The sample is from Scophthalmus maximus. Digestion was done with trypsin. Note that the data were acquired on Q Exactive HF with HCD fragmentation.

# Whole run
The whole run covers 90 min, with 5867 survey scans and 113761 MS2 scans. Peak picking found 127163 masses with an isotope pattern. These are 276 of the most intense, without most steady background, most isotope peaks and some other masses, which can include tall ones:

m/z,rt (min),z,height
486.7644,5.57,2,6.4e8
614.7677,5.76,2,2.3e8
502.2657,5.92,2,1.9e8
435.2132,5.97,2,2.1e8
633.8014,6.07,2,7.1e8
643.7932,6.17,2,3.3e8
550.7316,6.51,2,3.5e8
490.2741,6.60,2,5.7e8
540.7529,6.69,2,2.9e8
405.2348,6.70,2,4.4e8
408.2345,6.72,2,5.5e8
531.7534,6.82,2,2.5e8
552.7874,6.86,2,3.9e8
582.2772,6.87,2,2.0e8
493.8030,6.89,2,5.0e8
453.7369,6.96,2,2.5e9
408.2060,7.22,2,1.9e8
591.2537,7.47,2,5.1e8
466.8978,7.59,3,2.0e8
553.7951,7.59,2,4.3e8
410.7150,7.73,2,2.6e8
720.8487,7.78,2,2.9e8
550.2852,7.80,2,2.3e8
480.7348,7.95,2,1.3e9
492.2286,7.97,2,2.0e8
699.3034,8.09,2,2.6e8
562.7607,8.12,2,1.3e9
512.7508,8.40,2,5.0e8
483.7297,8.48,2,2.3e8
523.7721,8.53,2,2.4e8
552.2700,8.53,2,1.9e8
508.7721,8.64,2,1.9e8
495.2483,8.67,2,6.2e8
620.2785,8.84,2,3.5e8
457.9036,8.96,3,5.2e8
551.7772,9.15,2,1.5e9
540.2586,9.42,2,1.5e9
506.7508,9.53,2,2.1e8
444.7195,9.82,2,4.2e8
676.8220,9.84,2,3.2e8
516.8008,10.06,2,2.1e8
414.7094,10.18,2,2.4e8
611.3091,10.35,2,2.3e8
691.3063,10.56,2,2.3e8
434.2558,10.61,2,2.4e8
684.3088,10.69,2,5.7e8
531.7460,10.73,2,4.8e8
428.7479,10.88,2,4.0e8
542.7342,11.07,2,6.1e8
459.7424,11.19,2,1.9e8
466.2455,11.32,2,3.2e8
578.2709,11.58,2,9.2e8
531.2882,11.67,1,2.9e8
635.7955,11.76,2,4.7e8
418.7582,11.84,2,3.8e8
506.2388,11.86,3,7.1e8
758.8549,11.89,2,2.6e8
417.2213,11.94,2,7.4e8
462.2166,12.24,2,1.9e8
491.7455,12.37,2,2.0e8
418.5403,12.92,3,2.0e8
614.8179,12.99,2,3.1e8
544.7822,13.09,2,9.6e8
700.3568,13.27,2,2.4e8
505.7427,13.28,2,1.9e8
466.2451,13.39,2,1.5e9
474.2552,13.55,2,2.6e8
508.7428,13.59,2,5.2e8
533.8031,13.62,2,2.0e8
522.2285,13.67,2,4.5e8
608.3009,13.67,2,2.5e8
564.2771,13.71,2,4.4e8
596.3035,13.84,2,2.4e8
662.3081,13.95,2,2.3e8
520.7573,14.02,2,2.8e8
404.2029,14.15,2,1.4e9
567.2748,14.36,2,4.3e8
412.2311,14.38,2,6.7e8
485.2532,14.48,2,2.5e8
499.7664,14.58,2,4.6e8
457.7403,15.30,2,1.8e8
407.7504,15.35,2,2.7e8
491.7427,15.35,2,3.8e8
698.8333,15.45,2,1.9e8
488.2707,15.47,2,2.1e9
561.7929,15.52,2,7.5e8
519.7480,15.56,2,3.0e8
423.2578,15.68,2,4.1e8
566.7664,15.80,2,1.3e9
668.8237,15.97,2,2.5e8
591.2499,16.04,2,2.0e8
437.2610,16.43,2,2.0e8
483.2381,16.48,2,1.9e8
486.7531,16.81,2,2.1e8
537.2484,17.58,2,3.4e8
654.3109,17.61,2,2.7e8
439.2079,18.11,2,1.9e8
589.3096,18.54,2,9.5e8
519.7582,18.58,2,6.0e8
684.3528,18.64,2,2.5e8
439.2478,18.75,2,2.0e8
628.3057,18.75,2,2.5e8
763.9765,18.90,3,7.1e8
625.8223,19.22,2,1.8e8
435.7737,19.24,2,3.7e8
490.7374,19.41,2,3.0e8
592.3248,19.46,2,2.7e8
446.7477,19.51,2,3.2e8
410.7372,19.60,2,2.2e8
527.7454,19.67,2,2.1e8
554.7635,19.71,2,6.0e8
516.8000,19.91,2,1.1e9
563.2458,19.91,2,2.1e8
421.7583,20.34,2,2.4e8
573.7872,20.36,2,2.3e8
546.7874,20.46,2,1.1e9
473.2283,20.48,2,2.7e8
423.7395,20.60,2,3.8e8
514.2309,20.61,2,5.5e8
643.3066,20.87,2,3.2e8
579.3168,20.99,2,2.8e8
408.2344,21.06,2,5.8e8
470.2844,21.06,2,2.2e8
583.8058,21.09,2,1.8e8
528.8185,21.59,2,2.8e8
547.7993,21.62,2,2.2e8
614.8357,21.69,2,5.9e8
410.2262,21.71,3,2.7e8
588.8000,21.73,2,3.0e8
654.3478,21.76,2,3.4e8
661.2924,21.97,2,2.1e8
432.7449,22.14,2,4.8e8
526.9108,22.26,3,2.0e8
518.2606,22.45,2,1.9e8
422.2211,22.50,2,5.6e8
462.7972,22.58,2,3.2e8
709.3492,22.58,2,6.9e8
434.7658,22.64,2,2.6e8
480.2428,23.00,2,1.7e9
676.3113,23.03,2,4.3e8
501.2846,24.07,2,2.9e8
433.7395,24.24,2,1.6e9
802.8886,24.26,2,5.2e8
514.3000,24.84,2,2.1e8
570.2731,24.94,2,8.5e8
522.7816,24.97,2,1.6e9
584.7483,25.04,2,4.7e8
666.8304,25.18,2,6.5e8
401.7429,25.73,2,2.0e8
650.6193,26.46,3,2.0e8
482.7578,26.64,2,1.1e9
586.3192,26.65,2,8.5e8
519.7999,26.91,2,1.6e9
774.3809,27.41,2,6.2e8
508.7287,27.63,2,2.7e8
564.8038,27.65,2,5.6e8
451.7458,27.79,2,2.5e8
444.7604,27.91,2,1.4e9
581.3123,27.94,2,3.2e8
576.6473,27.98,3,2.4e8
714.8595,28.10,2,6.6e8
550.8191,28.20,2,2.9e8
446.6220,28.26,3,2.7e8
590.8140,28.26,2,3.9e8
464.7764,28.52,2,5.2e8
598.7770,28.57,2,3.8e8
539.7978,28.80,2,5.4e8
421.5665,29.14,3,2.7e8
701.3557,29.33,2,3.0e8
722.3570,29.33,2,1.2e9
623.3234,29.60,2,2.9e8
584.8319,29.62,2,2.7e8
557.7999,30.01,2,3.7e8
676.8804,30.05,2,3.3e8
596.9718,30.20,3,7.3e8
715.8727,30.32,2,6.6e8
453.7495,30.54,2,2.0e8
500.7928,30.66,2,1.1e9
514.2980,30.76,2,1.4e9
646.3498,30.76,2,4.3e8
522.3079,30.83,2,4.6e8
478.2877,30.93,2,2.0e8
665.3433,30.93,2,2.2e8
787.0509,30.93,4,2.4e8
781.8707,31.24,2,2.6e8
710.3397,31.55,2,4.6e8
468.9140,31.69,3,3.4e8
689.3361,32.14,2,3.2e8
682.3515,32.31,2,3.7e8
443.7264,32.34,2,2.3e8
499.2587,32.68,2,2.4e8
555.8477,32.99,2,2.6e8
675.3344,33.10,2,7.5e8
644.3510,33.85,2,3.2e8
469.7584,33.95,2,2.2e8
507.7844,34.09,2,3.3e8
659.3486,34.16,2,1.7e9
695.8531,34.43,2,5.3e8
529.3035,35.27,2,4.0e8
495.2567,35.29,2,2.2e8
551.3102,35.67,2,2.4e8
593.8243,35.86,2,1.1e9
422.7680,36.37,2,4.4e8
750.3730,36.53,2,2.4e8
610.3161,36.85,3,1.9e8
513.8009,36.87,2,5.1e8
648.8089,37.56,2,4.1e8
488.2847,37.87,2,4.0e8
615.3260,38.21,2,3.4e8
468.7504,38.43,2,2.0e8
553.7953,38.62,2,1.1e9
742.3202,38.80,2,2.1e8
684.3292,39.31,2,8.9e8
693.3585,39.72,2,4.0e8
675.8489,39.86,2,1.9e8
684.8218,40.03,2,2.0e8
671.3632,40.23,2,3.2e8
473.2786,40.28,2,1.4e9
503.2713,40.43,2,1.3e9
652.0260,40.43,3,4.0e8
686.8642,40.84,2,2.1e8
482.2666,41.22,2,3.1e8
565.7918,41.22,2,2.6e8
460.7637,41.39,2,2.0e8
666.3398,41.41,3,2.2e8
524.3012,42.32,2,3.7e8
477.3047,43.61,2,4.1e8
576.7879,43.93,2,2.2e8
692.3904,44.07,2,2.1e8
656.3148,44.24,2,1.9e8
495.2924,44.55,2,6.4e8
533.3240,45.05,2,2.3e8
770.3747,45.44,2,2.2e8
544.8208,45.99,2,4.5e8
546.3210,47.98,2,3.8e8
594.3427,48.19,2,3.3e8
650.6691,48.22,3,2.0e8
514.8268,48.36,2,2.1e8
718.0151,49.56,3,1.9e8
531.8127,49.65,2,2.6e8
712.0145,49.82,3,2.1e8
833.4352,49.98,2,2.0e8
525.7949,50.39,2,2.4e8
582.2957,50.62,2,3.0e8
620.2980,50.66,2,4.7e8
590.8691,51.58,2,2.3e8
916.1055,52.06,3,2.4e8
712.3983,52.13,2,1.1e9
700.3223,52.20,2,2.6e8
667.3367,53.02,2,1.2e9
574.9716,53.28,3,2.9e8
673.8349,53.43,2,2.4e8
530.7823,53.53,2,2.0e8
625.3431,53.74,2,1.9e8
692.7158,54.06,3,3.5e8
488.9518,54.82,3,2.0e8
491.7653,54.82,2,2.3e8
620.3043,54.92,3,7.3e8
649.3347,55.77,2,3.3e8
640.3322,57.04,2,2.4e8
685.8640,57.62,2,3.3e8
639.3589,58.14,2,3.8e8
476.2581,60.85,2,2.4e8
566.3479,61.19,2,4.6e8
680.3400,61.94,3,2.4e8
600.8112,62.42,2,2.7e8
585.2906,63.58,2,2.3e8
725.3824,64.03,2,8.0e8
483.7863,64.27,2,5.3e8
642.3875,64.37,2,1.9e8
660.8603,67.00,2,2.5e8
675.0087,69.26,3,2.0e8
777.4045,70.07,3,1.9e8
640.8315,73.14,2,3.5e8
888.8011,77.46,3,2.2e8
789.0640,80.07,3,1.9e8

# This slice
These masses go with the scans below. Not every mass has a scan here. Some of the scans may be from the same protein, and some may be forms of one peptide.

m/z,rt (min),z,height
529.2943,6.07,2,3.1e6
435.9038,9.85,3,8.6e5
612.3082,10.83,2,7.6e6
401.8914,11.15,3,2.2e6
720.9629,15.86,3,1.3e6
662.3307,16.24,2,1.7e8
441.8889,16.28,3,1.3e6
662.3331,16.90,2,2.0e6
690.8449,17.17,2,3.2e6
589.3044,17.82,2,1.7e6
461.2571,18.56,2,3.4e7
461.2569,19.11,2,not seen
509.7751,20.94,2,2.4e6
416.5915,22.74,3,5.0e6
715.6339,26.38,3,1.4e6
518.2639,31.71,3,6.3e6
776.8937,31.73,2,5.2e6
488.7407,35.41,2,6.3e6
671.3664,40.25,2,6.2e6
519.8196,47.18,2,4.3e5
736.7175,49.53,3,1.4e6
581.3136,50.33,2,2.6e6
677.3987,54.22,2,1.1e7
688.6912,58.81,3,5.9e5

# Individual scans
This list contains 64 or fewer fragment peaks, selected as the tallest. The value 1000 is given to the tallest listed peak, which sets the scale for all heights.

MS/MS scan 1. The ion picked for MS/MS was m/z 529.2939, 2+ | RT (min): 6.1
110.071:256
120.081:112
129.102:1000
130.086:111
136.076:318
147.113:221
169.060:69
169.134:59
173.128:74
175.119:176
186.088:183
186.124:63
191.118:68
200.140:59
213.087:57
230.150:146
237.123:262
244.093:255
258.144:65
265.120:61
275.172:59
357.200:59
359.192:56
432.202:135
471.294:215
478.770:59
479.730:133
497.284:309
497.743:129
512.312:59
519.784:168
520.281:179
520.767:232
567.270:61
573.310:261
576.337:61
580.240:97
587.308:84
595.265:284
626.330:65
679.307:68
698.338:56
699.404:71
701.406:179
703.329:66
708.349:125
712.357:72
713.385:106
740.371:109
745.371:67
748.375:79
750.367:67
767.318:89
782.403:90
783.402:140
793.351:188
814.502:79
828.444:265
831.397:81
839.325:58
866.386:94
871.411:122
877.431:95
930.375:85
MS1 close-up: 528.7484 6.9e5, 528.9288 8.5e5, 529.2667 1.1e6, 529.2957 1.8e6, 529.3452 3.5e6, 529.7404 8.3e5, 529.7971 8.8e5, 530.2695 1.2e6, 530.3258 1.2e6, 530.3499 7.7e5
Proposed sequence: TKELDPVQK
Confidence in the match: fairly high
Protein: Amyloid-beta A4 protein (F2P81_001398, A0A6A4TJ36)
Peaks accounted for:
y1: 147.113
y2: 275.172
y4: 471.294
y6: 699.404
y7: 828.444
y8++: 478.770
b2: 230.150
b3: 359.192
b5: 587.308
y1-H2O: 129.102
y1-NH3: 130.086
y2-NH3: 258.144

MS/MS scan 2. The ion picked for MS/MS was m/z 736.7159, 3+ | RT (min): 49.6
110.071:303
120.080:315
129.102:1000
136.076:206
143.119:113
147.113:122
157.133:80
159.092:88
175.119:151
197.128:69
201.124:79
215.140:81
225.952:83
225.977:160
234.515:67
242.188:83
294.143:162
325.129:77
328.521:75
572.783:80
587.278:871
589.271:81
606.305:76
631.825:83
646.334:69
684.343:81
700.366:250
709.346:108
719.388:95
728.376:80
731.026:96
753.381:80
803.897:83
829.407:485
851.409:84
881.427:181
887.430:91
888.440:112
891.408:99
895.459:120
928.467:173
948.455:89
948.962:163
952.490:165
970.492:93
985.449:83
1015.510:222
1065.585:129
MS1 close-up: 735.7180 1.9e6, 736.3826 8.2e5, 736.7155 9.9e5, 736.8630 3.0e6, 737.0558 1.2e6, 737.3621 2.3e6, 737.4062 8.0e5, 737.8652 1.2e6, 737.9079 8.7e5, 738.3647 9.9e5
Proposed sequence: ALKPPC[Carbamidomethyl]DLGLQSVEIPGEER
Confidence in the match: high
Protein: Long-chain-fatty-acid--CoA ligase (F2P81_010223, A0A2U9BN58)
Peaks accounted for:
y1: 175.119
y5: 587.278
y5++: 294.143
y6: 700.366
y7: 829.407
y8: 928.467
y9: 1015.510
y15++: 851.409
y17++: 948.455
b8: 895.459
b9: 952.490
b10: 1065.585
y16-NH3++: 891.408
b4-NH3++: 197.128
b12-H2O++: 631.825
a2: 157.133
parent-NH3+++: 731.026
int LK: 242.188
y17++ iso1: 948.962

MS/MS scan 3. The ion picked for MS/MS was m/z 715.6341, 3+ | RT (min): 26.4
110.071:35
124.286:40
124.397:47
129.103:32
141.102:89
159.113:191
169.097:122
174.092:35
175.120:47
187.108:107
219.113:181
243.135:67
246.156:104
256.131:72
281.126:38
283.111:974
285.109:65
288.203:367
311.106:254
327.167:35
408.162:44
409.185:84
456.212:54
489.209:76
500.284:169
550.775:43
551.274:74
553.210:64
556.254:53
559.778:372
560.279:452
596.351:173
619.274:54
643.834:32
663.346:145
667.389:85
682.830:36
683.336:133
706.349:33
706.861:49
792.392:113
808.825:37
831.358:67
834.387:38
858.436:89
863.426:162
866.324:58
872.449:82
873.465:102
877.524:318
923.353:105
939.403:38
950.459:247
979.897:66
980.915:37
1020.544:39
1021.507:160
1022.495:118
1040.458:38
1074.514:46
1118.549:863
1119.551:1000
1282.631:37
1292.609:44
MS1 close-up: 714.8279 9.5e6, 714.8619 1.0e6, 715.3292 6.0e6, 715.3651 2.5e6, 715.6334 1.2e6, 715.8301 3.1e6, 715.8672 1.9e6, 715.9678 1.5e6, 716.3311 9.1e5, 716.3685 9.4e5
Proposed sequence: SVLNDSDENMTHYYDDAR
Confidence in the match: fairly high
Protein: Long-chain-fatty-acid--CoA ligase (F2P81_010223, A0A2U9BN58)
Peaks accounted for:
y1: 175.120
y2: 246.156
y7: 939.403
y8: 1040.458
y13++: 808.825
y14++: 866.324
y15++: 923.353
y16++: 979.897
b2: 187.108
b2-H2O: 169.097
a2: 159.113
immonium H: 110.071
Apparently also in the isolation window: M[Oxidation]YPASAEYPDLR [z=2] - y2 288.203, b2 311.106, b3 408.162, y4 500.284, y5 663.346, y6 792.392, y7 863.426, y8 950.459, y10 1118.549

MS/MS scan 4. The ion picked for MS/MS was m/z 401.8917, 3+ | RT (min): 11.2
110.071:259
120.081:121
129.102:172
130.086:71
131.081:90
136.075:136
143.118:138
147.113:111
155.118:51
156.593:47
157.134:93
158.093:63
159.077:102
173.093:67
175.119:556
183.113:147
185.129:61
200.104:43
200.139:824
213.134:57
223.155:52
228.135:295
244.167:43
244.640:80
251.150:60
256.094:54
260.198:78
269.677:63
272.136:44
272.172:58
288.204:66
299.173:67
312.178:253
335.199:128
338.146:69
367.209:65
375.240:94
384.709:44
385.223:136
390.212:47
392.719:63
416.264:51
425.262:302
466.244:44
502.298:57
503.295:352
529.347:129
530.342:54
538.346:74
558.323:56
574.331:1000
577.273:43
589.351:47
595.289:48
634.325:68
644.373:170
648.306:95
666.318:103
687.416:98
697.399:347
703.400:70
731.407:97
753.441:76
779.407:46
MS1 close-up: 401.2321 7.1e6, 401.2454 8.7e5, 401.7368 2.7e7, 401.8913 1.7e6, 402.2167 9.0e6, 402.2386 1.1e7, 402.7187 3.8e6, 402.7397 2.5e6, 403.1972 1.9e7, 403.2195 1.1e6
Proposed sequence: AEHIGSALLHR
Confidence in the match: high
Protein: Long-chain-fatty-acid--CoA ligase (F2P81_010223, A0A2U9BN58)
Peaks accounted for:
y1: 175.119
y2: 312.178
y2++: 156.593
y3: 425.262
y3++: 213.134
y4: 538.346
y4++: 269.677
y7: 753.441
y9++: 502.298
y9+++: 335.199
b3: 338.146
b6: 595.289
b7: 666.318
b8: 779.407
b8++: 390.212
y1-NH3: 158.093
b6-H2O: 577.273
b7-H2O: 648.306
a2: 173.093
immonium H: 110.071

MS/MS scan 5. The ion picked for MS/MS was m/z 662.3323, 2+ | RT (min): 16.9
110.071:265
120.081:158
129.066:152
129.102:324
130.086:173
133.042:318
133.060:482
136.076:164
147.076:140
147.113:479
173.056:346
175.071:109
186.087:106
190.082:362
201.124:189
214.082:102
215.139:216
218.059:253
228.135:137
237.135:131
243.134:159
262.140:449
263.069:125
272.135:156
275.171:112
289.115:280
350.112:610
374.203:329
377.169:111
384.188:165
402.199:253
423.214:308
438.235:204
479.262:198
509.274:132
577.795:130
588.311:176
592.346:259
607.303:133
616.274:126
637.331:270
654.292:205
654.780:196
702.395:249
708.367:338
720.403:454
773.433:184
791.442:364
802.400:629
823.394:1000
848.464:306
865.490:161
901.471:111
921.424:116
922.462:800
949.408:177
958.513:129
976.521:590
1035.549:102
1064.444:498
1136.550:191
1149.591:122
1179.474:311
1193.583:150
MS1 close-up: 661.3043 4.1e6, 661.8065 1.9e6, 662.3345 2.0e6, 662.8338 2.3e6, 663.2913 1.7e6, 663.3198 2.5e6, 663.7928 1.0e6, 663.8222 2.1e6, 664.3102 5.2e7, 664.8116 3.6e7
Proposed sequence: SSGGLVDAGAAYQK
Confidence in the match: high
Protein: Amyloid-beta A4 protein (F2P81_001398, A0A6A4TJ36)
Peaks accounted for:
y1: 147.113
y2: 275.171
y3: 438.235
y4: 509.274
y6: 637.331
y7: 708.367
y8: 823.394
y9: 922.462
y10: 1035.549
y12: 1149.591
b2: 175.071
b4: 289.115
b5: 402.199
y1-H2O: 129.102
y1-NH3: 130.086
b3-H2O: 214.082
b5-H2O: 384.188
a2: 147.076
a5: 374.203
int GGL: 228.135
immonium Y: 136.076

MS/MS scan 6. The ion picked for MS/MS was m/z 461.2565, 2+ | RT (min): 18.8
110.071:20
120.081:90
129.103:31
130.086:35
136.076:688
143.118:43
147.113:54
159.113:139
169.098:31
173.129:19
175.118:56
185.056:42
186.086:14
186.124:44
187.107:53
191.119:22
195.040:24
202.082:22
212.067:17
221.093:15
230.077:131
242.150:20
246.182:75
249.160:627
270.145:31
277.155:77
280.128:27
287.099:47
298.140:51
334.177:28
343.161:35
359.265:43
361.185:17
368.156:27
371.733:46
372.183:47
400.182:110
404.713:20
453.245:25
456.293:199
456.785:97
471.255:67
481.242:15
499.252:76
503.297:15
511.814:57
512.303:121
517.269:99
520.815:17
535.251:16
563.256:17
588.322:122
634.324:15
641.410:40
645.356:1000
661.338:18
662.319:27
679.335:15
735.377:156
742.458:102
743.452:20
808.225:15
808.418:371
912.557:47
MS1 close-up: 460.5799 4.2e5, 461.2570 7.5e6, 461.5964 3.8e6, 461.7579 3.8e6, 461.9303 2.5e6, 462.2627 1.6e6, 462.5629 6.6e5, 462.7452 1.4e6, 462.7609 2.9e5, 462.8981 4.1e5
Proposed sequence: LYGGGDLVK
Confidence in the match: high
Protein: Amyloid-beta A4 protein (F2P81_001398, A0A6A4TJ36)
Peaks accounted for:
y1: 147.113
y2: 246.182
y3: 359.265
y7: 645.356
y8: 808.418
y8++: 404.713
b2: 277.155
b3: 334.177
y1-H2O: 129.103
y1-NH3: 130.086
a2: 249.160
int YG: 221.093
int GGD: 230.077
int GGGD: 287.099
int GGDL: 343.161
immonium Y: 136.076

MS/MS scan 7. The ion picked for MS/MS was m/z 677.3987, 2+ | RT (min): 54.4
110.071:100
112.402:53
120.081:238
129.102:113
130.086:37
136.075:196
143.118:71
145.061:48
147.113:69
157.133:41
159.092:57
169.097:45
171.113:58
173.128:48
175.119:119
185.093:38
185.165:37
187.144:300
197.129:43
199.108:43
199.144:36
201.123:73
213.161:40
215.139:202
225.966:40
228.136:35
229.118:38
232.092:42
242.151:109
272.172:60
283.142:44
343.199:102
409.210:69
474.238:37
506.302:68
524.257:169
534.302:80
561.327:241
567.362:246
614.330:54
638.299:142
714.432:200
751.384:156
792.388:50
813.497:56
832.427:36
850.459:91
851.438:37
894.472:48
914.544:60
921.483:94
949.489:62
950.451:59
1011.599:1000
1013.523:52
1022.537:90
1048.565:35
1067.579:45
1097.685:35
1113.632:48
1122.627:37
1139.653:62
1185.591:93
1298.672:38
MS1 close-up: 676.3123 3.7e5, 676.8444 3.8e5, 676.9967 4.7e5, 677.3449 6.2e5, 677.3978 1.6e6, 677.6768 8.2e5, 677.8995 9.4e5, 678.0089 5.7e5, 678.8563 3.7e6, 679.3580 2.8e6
Proposed sequence: TLQPTVFPVVPR
Confidence in the match: high
Protein: Long-chain-fatty-acid--CoA ligase (F2P81_010223, A0A2U9BN58)
Peaks accounted for:
y1: 175.119
y2: 272.172
y5: 567.362
y6: 714.432
y7: 813.497
y8: 914.544
y9: 1011.599
y9++: 506.302
y10: 1139.653
b2: 215.139
b3: 343.199
y10-NH3: 1122.627
y10-H2O++: 561.327
b2-H2O: 197.129
a2: 187.144
int PT-CO: 171.113
int TV-CO: 173.128
int PT: 199.108
int VV: 199.144
int TV: 201.123
int LQ: 242.151
immonium F: 120.081

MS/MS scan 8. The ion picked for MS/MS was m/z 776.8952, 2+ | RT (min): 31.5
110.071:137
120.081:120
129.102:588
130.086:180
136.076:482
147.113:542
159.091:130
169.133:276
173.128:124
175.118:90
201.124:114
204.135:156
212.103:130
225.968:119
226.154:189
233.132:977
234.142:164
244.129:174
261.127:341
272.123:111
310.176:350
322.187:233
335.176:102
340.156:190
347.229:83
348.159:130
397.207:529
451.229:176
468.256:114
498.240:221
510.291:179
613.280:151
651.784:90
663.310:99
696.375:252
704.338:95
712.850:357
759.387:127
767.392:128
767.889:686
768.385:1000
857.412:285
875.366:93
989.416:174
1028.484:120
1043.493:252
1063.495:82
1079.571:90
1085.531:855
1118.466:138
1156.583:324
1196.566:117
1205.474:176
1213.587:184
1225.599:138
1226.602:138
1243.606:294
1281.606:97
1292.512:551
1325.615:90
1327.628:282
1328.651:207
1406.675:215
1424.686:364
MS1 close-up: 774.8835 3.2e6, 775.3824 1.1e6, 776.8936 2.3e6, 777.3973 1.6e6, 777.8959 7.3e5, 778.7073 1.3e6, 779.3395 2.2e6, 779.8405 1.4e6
Proposed sequence: KPNQPYEWLSYK
Confidence in the match: high
Protein: Long-chain-fatty-acid--CoA ligase (F2P81_010223, A0A2U9BN58)
Peaks accounted for:
y1: 147.113
y2: 310.176
y3: 397.207
y4: 510.291
y5: 696.375
y8: 1085.531
y9: 1213.587
y10: 1327.628
y11: 1424.686
y11++: 712.850
b2: 226.154
b4: 468.256
b7: 857.412
b8: 1043.493
b9: 1156.583
b10: 1243.606
b11: 1406.675
y1-H2O: 129.102
y1-NH3: 130.086
y9-NH3: 1196.566
y11-NH3++: 704.338
b3-H2O: 322.187
b4-NH3: 451.229
b10-H2O: 1225.599
parent-H2O++: 767.889
parent-NH3++: 768.385
int LS-CO: 173.128
int LS: 201.124
int PN: 212.103
immonium Y: 136.076
immonium W: 159.091
b10-H2O iso1: 1226.602

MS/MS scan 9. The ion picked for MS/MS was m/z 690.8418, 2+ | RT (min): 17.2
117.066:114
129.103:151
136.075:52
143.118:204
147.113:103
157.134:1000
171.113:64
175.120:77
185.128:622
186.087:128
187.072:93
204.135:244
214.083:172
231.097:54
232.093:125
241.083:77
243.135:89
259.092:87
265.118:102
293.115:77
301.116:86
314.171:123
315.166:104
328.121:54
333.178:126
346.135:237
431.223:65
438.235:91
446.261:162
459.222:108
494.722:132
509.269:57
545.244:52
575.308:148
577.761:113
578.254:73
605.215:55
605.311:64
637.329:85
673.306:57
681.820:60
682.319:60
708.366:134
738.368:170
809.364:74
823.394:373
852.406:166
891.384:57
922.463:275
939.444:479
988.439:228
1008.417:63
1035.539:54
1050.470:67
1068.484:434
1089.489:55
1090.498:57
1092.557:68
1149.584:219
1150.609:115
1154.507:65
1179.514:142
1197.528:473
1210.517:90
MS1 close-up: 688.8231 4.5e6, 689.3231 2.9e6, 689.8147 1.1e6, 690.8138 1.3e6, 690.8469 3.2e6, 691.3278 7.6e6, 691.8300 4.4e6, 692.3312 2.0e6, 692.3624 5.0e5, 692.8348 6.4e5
Proposed sequence: [Carbamidomethyl]-SSGGLVDAGAAYQK
Confidence in the match: low
Protein: Amyloid-beta A4 protein (F2P81_001398, A0A6A4TJ36), if the peptide is right
Peaks accounted for:
y1: 147.113
y3: 438.235
y4: 509.269
y6: 637.329
y7: 708.366
y8: 823.394
y9: 922.463
y10: 1035.539
y11: 1092.557
y12: 1149.584
y12++: 575.308
b2: 232.093
b4: 346.135
b5: 459.222
b7: 673.306
y1-H2O: 129.103
b2-H2O: 214.083
b4-H2O: 328.121
a1: 117.066
a5: 431.223
parent-NH3++: 682.319
int SGGL: 315.166
immonium Y: 136.075

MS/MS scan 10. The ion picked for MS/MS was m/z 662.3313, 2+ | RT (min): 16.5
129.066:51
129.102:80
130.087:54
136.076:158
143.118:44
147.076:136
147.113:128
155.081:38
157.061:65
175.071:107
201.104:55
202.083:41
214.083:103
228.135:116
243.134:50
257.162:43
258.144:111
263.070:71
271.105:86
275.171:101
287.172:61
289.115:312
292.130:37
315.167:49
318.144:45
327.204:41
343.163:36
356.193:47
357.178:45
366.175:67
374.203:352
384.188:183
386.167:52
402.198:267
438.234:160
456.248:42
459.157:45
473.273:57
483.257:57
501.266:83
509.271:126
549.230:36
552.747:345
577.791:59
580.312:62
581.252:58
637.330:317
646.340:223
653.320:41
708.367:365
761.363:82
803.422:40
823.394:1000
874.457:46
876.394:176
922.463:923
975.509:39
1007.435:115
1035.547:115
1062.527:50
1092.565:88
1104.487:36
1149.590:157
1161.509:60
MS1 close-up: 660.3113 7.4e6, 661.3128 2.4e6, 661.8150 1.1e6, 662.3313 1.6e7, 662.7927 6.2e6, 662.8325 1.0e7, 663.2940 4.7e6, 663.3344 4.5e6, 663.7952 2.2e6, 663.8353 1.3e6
Same precursor as scan 5 and at about the same time. Shared peaks include that scan's y3, y4, y6, y7, y8, y9, y10 and y12.
Proposed sequence: SSGGLVDAGAAYQK
Confidence in the match: high
Protein: Amyloid-beta A4 protein (F2P81_001398, A0A6A4TJ36)
Peaks accounted for:
y1: 147.113
y2: 275.171
y3: 438.234
y4: 509.271
y5: 580.312
y6: 637.330
y7: 708.367
y8: 823.394
y9: 922.463
y10: 1035.547
y11: 1092.565
y12: 1149.590
b2: 175.071
b4: 289.115
b5: 402.198
b6: 501.266
y1-H2O: 129.102
y1-NH3: 130.087
y2-H2O: 257.162
y2-NH3: 258.144
b2-H2O: 157.061
b3-H2O: 214.083
b4-H2O: 271.105
b5-H2O: 384.188
b6-H2O: 483.257
a2: 147.076
a5: 374.203
a6: 473.273
parent-H2O++: 653.320
int AG: 129.066
int SGG: 202.083
int GGL: 228.135
int YQ: 292.130
int SGGL: 315.167
int GGLV: 327.204
int VDAG: 343.163
immonium Y: 136.076
Apparently also in the isolation window: YGPMDDPSSVEK [z=2] - b3 318.144, y6 646.340, y7 761.363, y8 876.394, y9 1007.435, y10 1104.487, y11 1161.509

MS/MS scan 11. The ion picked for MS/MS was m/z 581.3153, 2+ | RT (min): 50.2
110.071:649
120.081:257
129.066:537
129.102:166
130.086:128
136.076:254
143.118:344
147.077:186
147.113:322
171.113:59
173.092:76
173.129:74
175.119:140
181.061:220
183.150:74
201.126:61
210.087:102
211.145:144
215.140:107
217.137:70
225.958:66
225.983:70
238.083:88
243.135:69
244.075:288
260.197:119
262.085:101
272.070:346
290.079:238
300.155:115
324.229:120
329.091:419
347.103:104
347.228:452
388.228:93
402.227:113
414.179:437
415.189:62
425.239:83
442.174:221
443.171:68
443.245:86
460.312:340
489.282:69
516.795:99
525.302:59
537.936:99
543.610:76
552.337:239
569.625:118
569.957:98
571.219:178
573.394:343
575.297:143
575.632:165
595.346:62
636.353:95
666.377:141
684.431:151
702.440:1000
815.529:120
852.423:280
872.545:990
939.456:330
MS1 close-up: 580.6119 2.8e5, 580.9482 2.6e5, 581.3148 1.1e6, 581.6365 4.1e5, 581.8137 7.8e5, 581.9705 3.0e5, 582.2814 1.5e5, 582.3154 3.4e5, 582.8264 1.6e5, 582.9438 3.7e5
Proposed sequence: EC[Carbamidomethyl]GIEILSLK
Confidence in the match: high
Protein: Long-chain-fatty-acid--CoA ligase (F2P81_010223, A0A2U9BN58)
Peaks accounted for:
y1: 147.113
y2: 260.197
y3: 347.228
y4: 460.312
y5: 573.394
y6: 702.440
y7: 815.529
y8: 872.545
y9++: 516.795
b2: 290.079
b3: 347.103
y1-H2O: 129.102
y1-NH3: 130.086
y6-H2O: 684.431
b2-H2O: 272.070
b3-H2O: 329.091
b4-H2O: 442.174
b5-H2O: 571.219
a2: 262.085
int GI-CO: 143.118
int GI: 171.113
int IE-CO: 215.140
int IE: 243.135
int GIE: 300.155

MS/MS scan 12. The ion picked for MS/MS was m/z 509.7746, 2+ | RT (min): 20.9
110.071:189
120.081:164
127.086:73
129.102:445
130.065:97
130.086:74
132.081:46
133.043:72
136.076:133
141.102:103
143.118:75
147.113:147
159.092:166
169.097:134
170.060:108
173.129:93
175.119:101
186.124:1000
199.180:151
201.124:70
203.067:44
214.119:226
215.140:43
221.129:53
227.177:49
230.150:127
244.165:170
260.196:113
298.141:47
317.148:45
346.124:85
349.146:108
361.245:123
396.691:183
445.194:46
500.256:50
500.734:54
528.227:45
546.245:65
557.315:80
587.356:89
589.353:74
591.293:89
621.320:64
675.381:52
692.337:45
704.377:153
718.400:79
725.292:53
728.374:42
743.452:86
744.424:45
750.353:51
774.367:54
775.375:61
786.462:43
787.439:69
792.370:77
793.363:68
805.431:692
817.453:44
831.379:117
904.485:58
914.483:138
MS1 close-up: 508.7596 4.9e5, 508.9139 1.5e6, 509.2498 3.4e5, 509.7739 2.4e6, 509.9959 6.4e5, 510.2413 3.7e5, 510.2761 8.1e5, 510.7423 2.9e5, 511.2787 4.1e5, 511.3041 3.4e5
Proposed sequence: NVSEEVTKL
Confidence in the match: high
Protein: Amyloid-beta A4 protein (F2P81_001398, A0A6A4TJ36)
Peaks accounted for:
y2: 260.196
y3: 361.245
y5: 589.353
y6: 718.400
y7: 805.431
b2: 214.119
a2: 186.124
int SEE: 346.124
int VSEE: 445.194

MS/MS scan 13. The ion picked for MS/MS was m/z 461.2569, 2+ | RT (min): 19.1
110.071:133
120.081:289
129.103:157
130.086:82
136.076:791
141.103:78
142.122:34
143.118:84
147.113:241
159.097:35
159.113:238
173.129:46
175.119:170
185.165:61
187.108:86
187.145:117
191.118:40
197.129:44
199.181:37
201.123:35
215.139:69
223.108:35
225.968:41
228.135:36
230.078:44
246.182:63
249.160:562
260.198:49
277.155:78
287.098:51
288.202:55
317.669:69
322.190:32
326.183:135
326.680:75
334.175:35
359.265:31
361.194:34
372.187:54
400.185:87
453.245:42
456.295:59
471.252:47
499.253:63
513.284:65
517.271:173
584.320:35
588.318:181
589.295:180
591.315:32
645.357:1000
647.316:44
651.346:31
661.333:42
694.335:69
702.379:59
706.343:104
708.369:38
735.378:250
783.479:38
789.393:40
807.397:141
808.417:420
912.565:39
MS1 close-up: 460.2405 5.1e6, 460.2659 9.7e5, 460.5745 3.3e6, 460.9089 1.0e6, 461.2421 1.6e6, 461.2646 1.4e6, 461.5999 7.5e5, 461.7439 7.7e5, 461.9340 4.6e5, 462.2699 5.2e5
Same precursor as scan 6 and at about the same time. Recurring here: that scan's b2, b3, y1, y2, y3, y7 and y8.
Proposed sequence: LYGGGDLVK
Confidence in the match: high
Protein: Amyloid-beta A4 protein (F2P81_001398, A0A6A4TJ36)
Peaks accounted for:
y1: 147.113
y2: 246.182
y3: 359.265
y7: 645.357
y8: 808.417
b2: 277.155
b3: 334.175
y1-H2O: 129.103
y1-NH3: 130.086
a2: 249.160
int GGD: 230.078
int GGGD: 287.098
immonium Y: 136.076

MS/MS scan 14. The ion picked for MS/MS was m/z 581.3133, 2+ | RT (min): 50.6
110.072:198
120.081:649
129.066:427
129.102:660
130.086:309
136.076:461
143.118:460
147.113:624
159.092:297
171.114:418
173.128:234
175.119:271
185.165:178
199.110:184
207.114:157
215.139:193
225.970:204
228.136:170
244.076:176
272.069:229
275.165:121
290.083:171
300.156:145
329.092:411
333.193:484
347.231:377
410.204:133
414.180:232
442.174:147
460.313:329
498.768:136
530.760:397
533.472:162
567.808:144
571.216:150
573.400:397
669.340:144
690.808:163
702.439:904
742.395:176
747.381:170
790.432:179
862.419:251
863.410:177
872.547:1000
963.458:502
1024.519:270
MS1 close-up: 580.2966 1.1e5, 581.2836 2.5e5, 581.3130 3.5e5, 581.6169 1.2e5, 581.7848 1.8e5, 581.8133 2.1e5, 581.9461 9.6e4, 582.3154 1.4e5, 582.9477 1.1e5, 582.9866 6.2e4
The same precursor as scan 11 and at about the same time. The peaks in common include scan 11's b2, y1, y3, y4, y5, y6 and y8.
Proposed sequence: EC[Carbamidomethyl]GIEILSLK
Confidence in the match: high
Protein: Long-chain-fatty-acid--CoA ligase (F2P81_010223, A0A2U9BN58)
Peaks accounted for:
y1: 147.113
y3: 347.231
y4: 460.313
y5: 573.400
y6: 702.439
y8: 872.547
b2: 290.083
y1-H2O: 129.102
y1-NH3: 130.086
b2-H2O: 272.069
b3-H2O: 329.092
b4-H2O: 442.174
b5-H2O: 571.216
int GIE: 300.156

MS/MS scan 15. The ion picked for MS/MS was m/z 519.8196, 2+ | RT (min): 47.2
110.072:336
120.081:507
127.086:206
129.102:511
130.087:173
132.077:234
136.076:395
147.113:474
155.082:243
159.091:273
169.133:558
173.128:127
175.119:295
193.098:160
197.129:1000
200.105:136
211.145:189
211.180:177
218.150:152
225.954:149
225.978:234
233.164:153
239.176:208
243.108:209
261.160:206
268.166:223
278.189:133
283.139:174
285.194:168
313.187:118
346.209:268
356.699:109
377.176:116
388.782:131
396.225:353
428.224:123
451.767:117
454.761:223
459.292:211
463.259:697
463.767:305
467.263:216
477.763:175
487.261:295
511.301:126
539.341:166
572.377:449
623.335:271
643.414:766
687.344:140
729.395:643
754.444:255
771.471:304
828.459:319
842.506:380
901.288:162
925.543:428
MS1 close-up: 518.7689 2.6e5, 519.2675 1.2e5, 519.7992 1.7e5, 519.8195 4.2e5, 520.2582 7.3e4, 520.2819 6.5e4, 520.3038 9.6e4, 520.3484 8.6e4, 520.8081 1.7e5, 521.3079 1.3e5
Proposed sequence: unidentified

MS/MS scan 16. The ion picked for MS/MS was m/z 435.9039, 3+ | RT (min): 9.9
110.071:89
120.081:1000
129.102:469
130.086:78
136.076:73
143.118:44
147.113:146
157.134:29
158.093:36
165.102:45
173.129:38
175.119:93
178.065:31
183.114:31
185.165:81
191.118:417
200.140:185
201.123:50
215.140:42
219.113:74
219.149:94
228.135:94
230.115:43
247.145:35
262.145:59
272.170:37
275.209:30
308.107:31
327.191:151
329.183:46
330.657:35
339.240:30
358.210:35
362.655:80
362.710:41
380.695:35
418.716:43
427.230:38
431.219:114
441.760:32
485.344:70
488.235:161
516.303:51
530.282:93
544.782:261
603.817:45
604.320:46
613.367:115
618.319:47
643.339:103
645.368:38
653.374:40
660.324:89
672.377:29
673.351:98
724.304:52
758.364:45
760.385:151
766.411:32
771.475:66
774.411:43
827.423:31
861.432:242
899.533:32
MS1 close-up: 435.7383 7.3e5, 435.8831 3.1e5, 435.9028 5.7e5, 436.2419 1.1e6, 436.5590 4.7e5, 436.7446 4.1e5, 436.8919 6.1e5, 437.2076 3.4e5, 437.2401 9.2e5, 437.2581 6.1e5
Proposed sequence: VFC[Carbamidomethyl]QANTPLKK
Confidence in the match: fairly high
Protein: Long-chain-fatty-acid--CoA ligase (F2P81_010223, A0A2U9BN58)
Peaks accounted for:
y1: 147.113
y2: 275.209
y4: 485.344
y7: 771.475
y8: 899.533
y9++: 530.282
y10++: 603.817
b2: 247.145
y1-H2O: 129.102
y1-NH3: 130.086
y8-NH3++: 441.760
a2: 219.149
int PLK: 339.240
immonium F: 120.081
y10++ iso1: 604.320
Apparently also in the isolation window: AFGGITSGKPEDK [z=3] - b2 219.113, y4 488.235, y6 673.351, y7 760.385, y8 861.432

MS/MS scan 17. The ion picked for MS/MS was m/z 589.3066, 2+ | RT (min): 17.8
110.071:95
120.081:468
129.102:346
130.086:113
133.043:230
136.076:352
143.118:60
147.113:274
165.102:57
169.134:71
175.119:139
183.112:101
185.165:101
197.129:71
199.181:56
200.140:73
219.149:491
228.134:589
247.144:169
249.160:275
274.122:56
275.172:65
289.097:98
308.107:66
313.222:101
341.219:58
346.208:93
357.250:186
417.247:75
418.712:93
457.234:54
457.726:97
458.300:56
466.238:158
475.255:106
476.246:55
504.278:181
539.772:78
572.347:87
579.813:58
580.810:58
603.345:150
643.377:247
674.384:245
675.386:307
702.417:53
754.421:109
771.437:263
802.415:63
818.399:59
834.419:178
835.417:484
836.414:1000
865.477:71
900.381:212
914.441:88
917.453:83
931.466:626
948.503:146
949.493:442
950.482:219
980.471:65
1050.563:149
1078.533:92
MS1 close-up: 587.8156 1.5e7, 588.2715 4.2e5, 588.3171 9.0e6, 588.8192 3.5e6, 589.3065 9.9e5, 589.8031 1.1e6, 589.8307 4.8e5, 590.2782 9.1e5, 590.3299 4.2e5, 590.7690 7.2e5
Against scan 16, the neutral mass is about 128.09 Da lighter. Shared peaks include that scan's b2 and y1. Moved by the same mass, divided by the ion's charge: that scan's y4 to 357.250 (y3 here), y7 to 643.377 (y6 here), y8 to 771.437 (y7 here), y9++ to 466.238 (y8++ here), y10++ to 539.772 (y9++ here).
Proposed sequence: VFC[Carbamidomethyl]QANTPLK
Confidence in the match: high
Protein: Long-chain-fatty-acid--CoA ligase (F2P81_010223, A0A2U9BN58)
Peaks accounted for:
y1: 147.113
y3: 357.250
y4: 458.300
y6: 643.377
y7: 771.437
y8: 931.466
y8++: 466.238
y9: 1078.533
y9++: 539.772
b2: 247.144
y1-H2O: 129.102
y1-NH3: 130.086
y8-NH3: 914.441
y8-H2O++: 457.234
y8-NH3++: 457.726
a2: 219.149
immonium F: 120.081
immonium C(cam): 133.043
Apparently also in the isolation window: AGVIC[Carbamidomethyl]AVSAAQK [z=2] - b3 228.134, y2 275.172, b4 341.219, y3 346.208, y4 417.247, y5 504.278, y6 603.345, y7 674.384, y8 834.419

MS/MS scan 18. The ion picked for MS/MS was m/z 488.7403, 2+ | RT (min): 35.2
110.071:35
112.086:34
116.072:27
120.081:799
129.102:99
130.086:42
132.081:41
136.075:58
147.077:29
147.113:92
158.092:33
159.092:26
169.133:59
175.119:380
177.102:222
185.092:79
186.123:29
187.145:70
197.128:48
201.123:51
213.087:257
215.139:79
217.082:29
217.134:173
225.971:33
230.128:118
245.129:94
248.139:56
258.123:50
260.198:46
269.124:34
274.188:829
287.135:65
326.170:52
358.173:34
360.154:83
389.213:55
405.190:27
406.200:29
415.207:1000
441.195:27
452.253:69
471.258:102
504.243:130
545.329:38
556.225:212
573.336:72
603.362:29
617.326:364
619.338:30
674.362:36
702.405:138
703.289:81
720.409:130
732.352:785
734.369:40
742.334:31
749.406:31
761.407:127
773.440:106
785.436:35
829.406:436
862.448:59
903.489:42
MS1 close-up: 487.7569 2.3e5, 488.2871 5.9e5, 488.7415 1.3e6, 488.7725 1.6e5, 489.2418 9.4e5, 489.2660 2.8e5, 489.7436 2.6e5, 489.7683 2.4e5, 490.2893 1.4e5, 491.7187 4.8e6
Proposed sequence: FPDLDDVR
Confidence in the match: high
Protein: Long-chain-fatty-acid--CoA ligase (F2P81_010223, A0A2U9BN58)
Peaks accounted for:
y1: 175.119
y2: 274.188
y3: 389.213
y4: 504.243
y5: 617.326
y6: 732.352
y7: 829.406
y7++: 415.207
b2: 245.129
b3: 360.154
b6: 703.289
y1-NH3: 158.092
y7-H2O++: 406.200
a2: 217.134
int PD-CO: 185.092
int PD: 213.087
int PDL: 326.170
int PDLD: 441.195
int PDLDD: 556.225
immonium R-NH3: 112.086
immonium F: 120.081

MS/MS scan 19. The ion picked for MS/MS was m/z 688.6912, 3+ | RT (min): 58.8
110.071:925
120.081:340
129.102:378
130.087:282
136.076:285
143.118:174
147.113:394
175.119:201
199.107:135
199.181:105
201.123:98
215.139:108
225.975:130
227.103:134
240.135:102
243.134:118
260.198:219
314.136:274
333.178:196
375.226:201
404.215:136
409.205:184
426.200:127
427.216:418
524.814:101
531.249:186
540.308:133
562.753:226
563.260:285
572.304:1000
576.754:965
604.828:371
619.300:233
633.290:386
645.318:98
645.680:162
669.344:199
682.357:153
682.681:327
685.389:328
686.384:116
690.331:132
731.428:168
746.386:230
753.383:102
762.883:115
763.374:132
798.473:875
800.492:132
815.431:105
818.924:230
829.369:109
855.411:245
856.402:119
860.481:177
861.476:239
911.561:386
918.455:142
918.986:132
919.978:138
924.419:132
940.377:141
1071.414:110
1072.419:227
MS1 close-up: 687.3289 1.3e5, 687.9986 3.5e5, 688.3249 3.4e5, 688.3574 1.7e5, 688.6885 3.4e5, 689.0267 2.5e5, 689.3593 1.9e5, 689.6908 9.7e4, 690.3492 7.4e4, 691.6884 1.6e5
Proposed sequence: none found

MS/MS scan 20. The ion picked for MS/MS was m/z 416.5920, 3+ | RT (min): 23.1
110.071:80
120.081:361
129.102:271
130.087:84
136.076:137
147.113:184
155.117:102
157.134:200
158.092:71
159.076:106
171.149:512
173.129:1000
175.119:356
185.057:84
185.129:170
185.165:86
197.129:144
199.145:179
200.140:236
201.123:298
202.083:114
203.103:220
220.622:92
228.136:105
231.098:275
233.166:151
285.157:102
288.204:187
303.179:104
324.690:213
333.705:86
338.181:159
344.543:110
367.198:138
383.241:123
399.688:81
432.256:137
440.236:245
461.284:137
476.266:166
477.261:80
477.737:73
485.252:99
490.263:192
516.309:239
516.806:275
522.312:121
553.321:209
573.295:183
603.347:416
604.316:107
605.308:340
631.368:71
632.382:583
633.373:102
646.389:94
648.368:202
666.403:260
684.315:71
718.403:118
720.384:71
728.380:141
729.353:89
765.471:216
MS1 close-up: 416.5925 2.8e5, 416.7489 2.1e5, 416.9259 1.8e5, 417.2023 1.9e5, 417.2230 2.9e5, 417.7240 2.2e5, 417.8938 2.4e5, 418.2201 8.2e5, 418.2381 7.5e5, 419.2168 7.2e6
Proposed sequence: VVQGVVLIHGAR
Confidence in the match: high
Protein: Long-chain-fatty-acid--CoA ligase (F2P81_010223, A0A2U9BN58)
Peaks accounted for:
y1: 175.119
y3: 303.179
y4: 440.236
y4++: 220.622
y5: 553.321
y6: 666.403
y6++: 333.705
y7: 765.471
y7++: 383.241
y9++: 461.284
b2: 199.145
y1-NH3: 158.092
y10-NH3++: 516.806
b4-NH3: 367.198
a2: 171.149
int VQG: 285.157
immonium H: 110.071

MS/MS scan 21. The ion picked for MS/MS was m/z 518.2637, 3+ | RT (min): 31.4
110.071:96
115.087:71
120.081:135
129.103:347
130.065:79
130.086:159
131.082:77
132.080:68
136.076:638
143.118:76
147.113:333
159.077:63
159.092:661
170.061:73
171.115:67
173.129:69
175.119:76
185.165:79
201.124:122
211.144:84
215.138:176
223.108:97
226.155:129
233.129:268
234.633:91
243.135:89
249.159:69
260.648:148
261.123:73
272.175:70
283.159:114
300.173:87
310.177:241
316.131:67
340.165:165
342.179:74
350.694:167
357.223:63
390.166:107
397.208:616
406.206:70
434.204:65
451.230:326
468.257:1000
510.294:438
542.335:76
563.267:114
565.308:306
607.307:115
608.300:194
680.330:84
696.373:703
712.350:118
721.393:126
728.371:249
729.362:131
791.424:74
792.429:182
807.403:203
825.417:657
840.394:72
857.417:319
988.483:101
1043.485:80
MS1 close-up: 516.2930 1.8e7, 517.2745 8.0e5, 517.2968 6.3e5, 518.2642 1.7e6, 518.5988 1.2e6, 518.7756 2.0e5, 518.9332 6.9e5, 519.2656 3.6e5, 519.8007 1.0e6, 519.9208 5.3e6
Same neutral mass as scan 8, in a different charge state and at about the same time. Recurring here: scan 8's b4, b7, b8, y1, y2, y3, y4 and y5.
Proposed sequence: KPNQPYEWLSYK
Confidence in the match: high
Protein: Long-chain-fatty-acid--CoA ligase (F2P81_010223, A0A2U9BN58)
Peaks accounted for:
y1: 147.113
y2: 310.177
y3: 397.208
y4: 510.294
y5: 696.373
y6: 825.417
y7: 988.483
b2: 226.155
b4: 468.257
b4++: 234.633
b5: 565.308
b5++: 283.159
b6: 728.371
b7: 857.417
b8: 1043.485
y1-H2O: 129.103
y1-NH3: 130.086
y6-H2O: 807.403
b4-NH3: 451.230
b7-NH3: 840.394
int LS-CO: 173.129
int LS: 201.124
int PY-CO: 233.129
int PY: 261.123
int WL-CO: 272.175
int WL: 300.173
int EW: 316.131
int PNQ: 340.165
int PYE: 390.166
immonium Y: 136.076
immonium W: 159.092

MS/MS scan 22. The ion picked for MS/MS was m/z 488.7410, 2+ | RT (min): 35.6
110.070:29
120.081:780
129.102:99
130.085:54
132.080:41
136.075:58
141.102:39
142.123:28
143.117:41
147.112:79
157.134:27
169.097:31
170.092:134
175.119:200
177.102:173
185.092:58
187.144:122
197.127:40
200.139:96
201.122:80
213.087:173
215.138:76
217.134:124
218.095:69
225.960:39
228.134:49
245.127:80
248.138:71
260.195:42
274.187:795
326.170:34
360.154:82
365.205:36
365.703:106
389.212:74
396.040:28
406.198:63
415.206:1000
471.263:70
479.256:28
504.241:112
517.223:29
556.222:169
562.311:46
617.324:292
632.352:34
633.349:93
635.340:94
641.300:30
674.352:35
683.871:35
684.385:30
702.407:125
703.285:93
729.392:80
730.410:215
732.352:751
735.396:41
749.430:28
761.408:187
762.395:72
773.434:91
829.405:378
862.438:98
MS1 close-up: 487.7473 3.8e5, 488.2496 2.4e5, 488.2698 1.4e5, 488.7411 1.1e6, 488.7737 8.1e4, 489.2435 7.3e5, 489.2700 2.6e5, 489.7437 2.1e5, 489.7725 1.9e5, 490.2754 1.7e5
The same precursor as scan 18 and at about the same time. The peaks in common include scan 18's y1, y2, y3, y4, y5, y6, y7 and y7++.
Proposed sequence: FPDLDDVR
Confidence in the match: high
Protein: Long-chain-fatty-acid--CoA ligase (F2P81_010223, A0A2U9BN58)
Peaks accounted for:
y1: 175.119
y2: 274.187
y3: 389.212
y4: 504.241
y5: 617.324
y6: 732.352
y7: 829.405
y7++: 415.206
b2: 245.127
b3: 360.154
b6: 703.285
y7-H2O++: 406.198
a2: 217.134
int PD-CO: 185.092
int PD: 213.087
int PDL: 326.170
int PDLDD: 556.222
immonium F: 120.081

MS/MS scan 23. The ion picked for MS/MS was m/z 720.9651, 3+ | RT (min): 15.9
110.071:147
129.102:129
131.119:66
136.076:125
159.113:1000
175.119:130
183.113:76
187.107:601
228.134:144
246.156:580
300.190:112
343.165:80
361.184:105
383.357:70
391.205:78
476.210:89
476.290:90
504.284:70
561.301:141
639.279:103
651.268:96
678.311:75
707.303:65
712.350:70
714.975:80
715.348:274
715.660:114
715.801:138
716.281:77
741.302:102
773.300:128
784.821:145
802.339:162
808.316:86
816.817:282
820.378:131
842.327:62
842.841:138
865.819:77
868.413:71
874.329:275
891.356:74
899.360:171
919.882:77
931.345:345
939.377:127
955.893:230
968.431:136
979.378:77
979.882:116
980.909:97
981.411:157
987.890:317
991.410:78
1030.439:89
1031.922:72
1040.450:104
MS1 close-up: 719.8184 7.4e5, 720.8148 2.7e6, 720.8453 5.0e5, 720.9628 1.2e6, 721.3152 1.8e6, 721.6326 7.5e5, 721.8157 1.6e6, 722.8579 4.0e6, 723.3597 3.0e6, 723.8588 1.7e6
Relative to scan 3, the neutral mass is about 15.99 Da heavier. The peaks in common include scan 3's b2, y1, y2 and y8. Shifted by that mass, divided by the ion's charge: that scan's y13++ to 816.817, y14++ to 874.329, y15++ to 931.345, y16++ to 987.890.
Proposed sequence: SVLNDSDENM[Oxidation]THYYDDAR
Confidence in the match: high
Protein: Long-chain-fatty-acid--CoA ligase (F2P81_010223, A0A2U9BN58)
Peaks accounted for:
y1: 175.119
y2: 246.156
y3: 361.184
y4: 476.210
y5: 639.279
y6: 802.339
y8: 1040.450
y10++: 651.268
y12++: 773.300
y13++: 816.817
y14++: 874.329
y15++: 931.345
y16++: 987.890
b2: 187.107
b3: 300.190
y12-CH4SO++: 741.302
y13-CH4SO++: 784.821
y13-NH3++: 808.316
y14-CH4SO++: 842.327
y14-NH3++: 865.819
y16-CH4SO++: 955.893
y16-NH3++: 979.378
a2: 159.113
int LN: 228.134
immonium H: 110.071
immonium Y: 136.076
y16-NH3++ iso1: 979.882

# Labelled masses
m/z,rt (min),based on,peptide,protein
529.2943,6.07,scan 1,TKELDPVQK,Amyloid-beta A4 protein (A0A6A4TJ36)
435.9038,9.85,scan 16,VFC[Carbamidomethyl]QANTPLKK,Long-chain-fatty-acid--CoA ligase (A0A2U9BN58)
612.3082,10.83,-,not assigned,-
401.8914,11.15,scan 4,AEHIGSALLHR,Long-chain-fatty-acid--CoA ligase (A0A2U9BN58)
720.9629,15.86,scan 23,SVLNDSDENM[Oxidation]THYYDDAR,Long-chain-fatty-acid--CoA ligase (A0A2U9BN58)
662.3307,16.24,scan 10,SSGGLVDAGAAYQK,Amyloid-beta A4 protein (A0A6A4TJ36)
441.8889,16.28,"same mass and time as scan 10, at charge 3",SSGGLVDAGAAYQK,Amyloid-beta A4 protein (A0A6A4TJ36)
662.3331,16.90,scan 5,SSGGLVDAGAAYQK,Amyloid-beta A4 protein (A0A6A4TJ36)
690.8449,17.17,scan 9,[Carbamidomethyl]-SSGGLVDAGAAYQK (only a guess),"Amyloid-beta A4 protein (A0A6A4TJ36), if the peptide is right"
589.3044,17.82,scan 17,VFC[Carbamidomethyl]QANTPLK,Long-chain-fatty-acid--CoA ligase (A0A2U9BN58)
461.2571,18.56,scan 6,LYGGGDLVK,Amyloid-beta A4 protein (A0A6A4TJ36)
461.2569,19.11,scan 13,LYGGGDLVK,Amyloid-beta A4 protein (A0A6A4TJ36)
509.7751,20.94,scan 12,NVSEEVTKL,Amyloid-beta A4 protein (A0A6A4TJ36)
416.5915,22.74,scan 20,VVQGVVLIHGAR,Long-chain-fatty-acid--CoA ligase (A0A2U9BN58)
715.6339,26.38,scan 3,SVLNDSDENMTHYYDDAR,Long-chain-fatty-acid--CoA ligase (A0A2U9BN58)
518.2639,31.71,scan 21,KPNQPYEWLSYK,Long-chain-fatty-acid--CoA ligase (A0A2U9BN58)
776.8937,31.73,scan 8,KPNQPYEWLSYK,Long-chain-fatty-acid--CoA ligase (A0A2U9BN58)
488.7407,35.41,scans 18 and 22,FPDLDDVR,Long-chain-fatty-acid--CoA ligase (A0A2U9BN58)
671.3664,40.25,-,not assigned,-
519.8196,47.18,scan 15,not assigned,-
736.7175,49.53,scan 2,ALKPPC[Carbamidomethyl]DLGLQSVEIPGEER,Long-chain-fatty-acid--CoA ligase (A0A2U9BN58)
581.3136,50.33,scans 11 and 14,EC[Carbamidomethyl]GIEILSLK,Long-chain-fatty-acid--CoA ligase (A0A2U9BN58)
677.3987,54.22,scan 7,TLQPTVFPVVPR,Long-chain-fatty-acid--CoA ligase (A0A2U9BN58)
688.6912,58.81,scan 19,not assigned,-

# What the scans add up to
- Scans 1, 5, 6, 10, 12 and 13: 4 peptides of Amyloid-beta A4 protein (F2P81_001398, A0A6A4TJ36). These scans cover residues 1046-1054, 1069-1091 and 1094-1102 of its 1178 residues. Scan 9 may belong here too.
- Scans 2, 3, 4, 7, 8, 11, 14, 16, 17, 18, 20, 21, 22 and 23: 10 peptides of Long-chain-fatty-acid--CoA ligase (F2P81_010223, A0A2U9BN58). These scans cover residues 12-19, 50-69, 73-90, 113-124, 130-140, 237-246, 326-337, 354-365 and 374-384 of its 695 residues.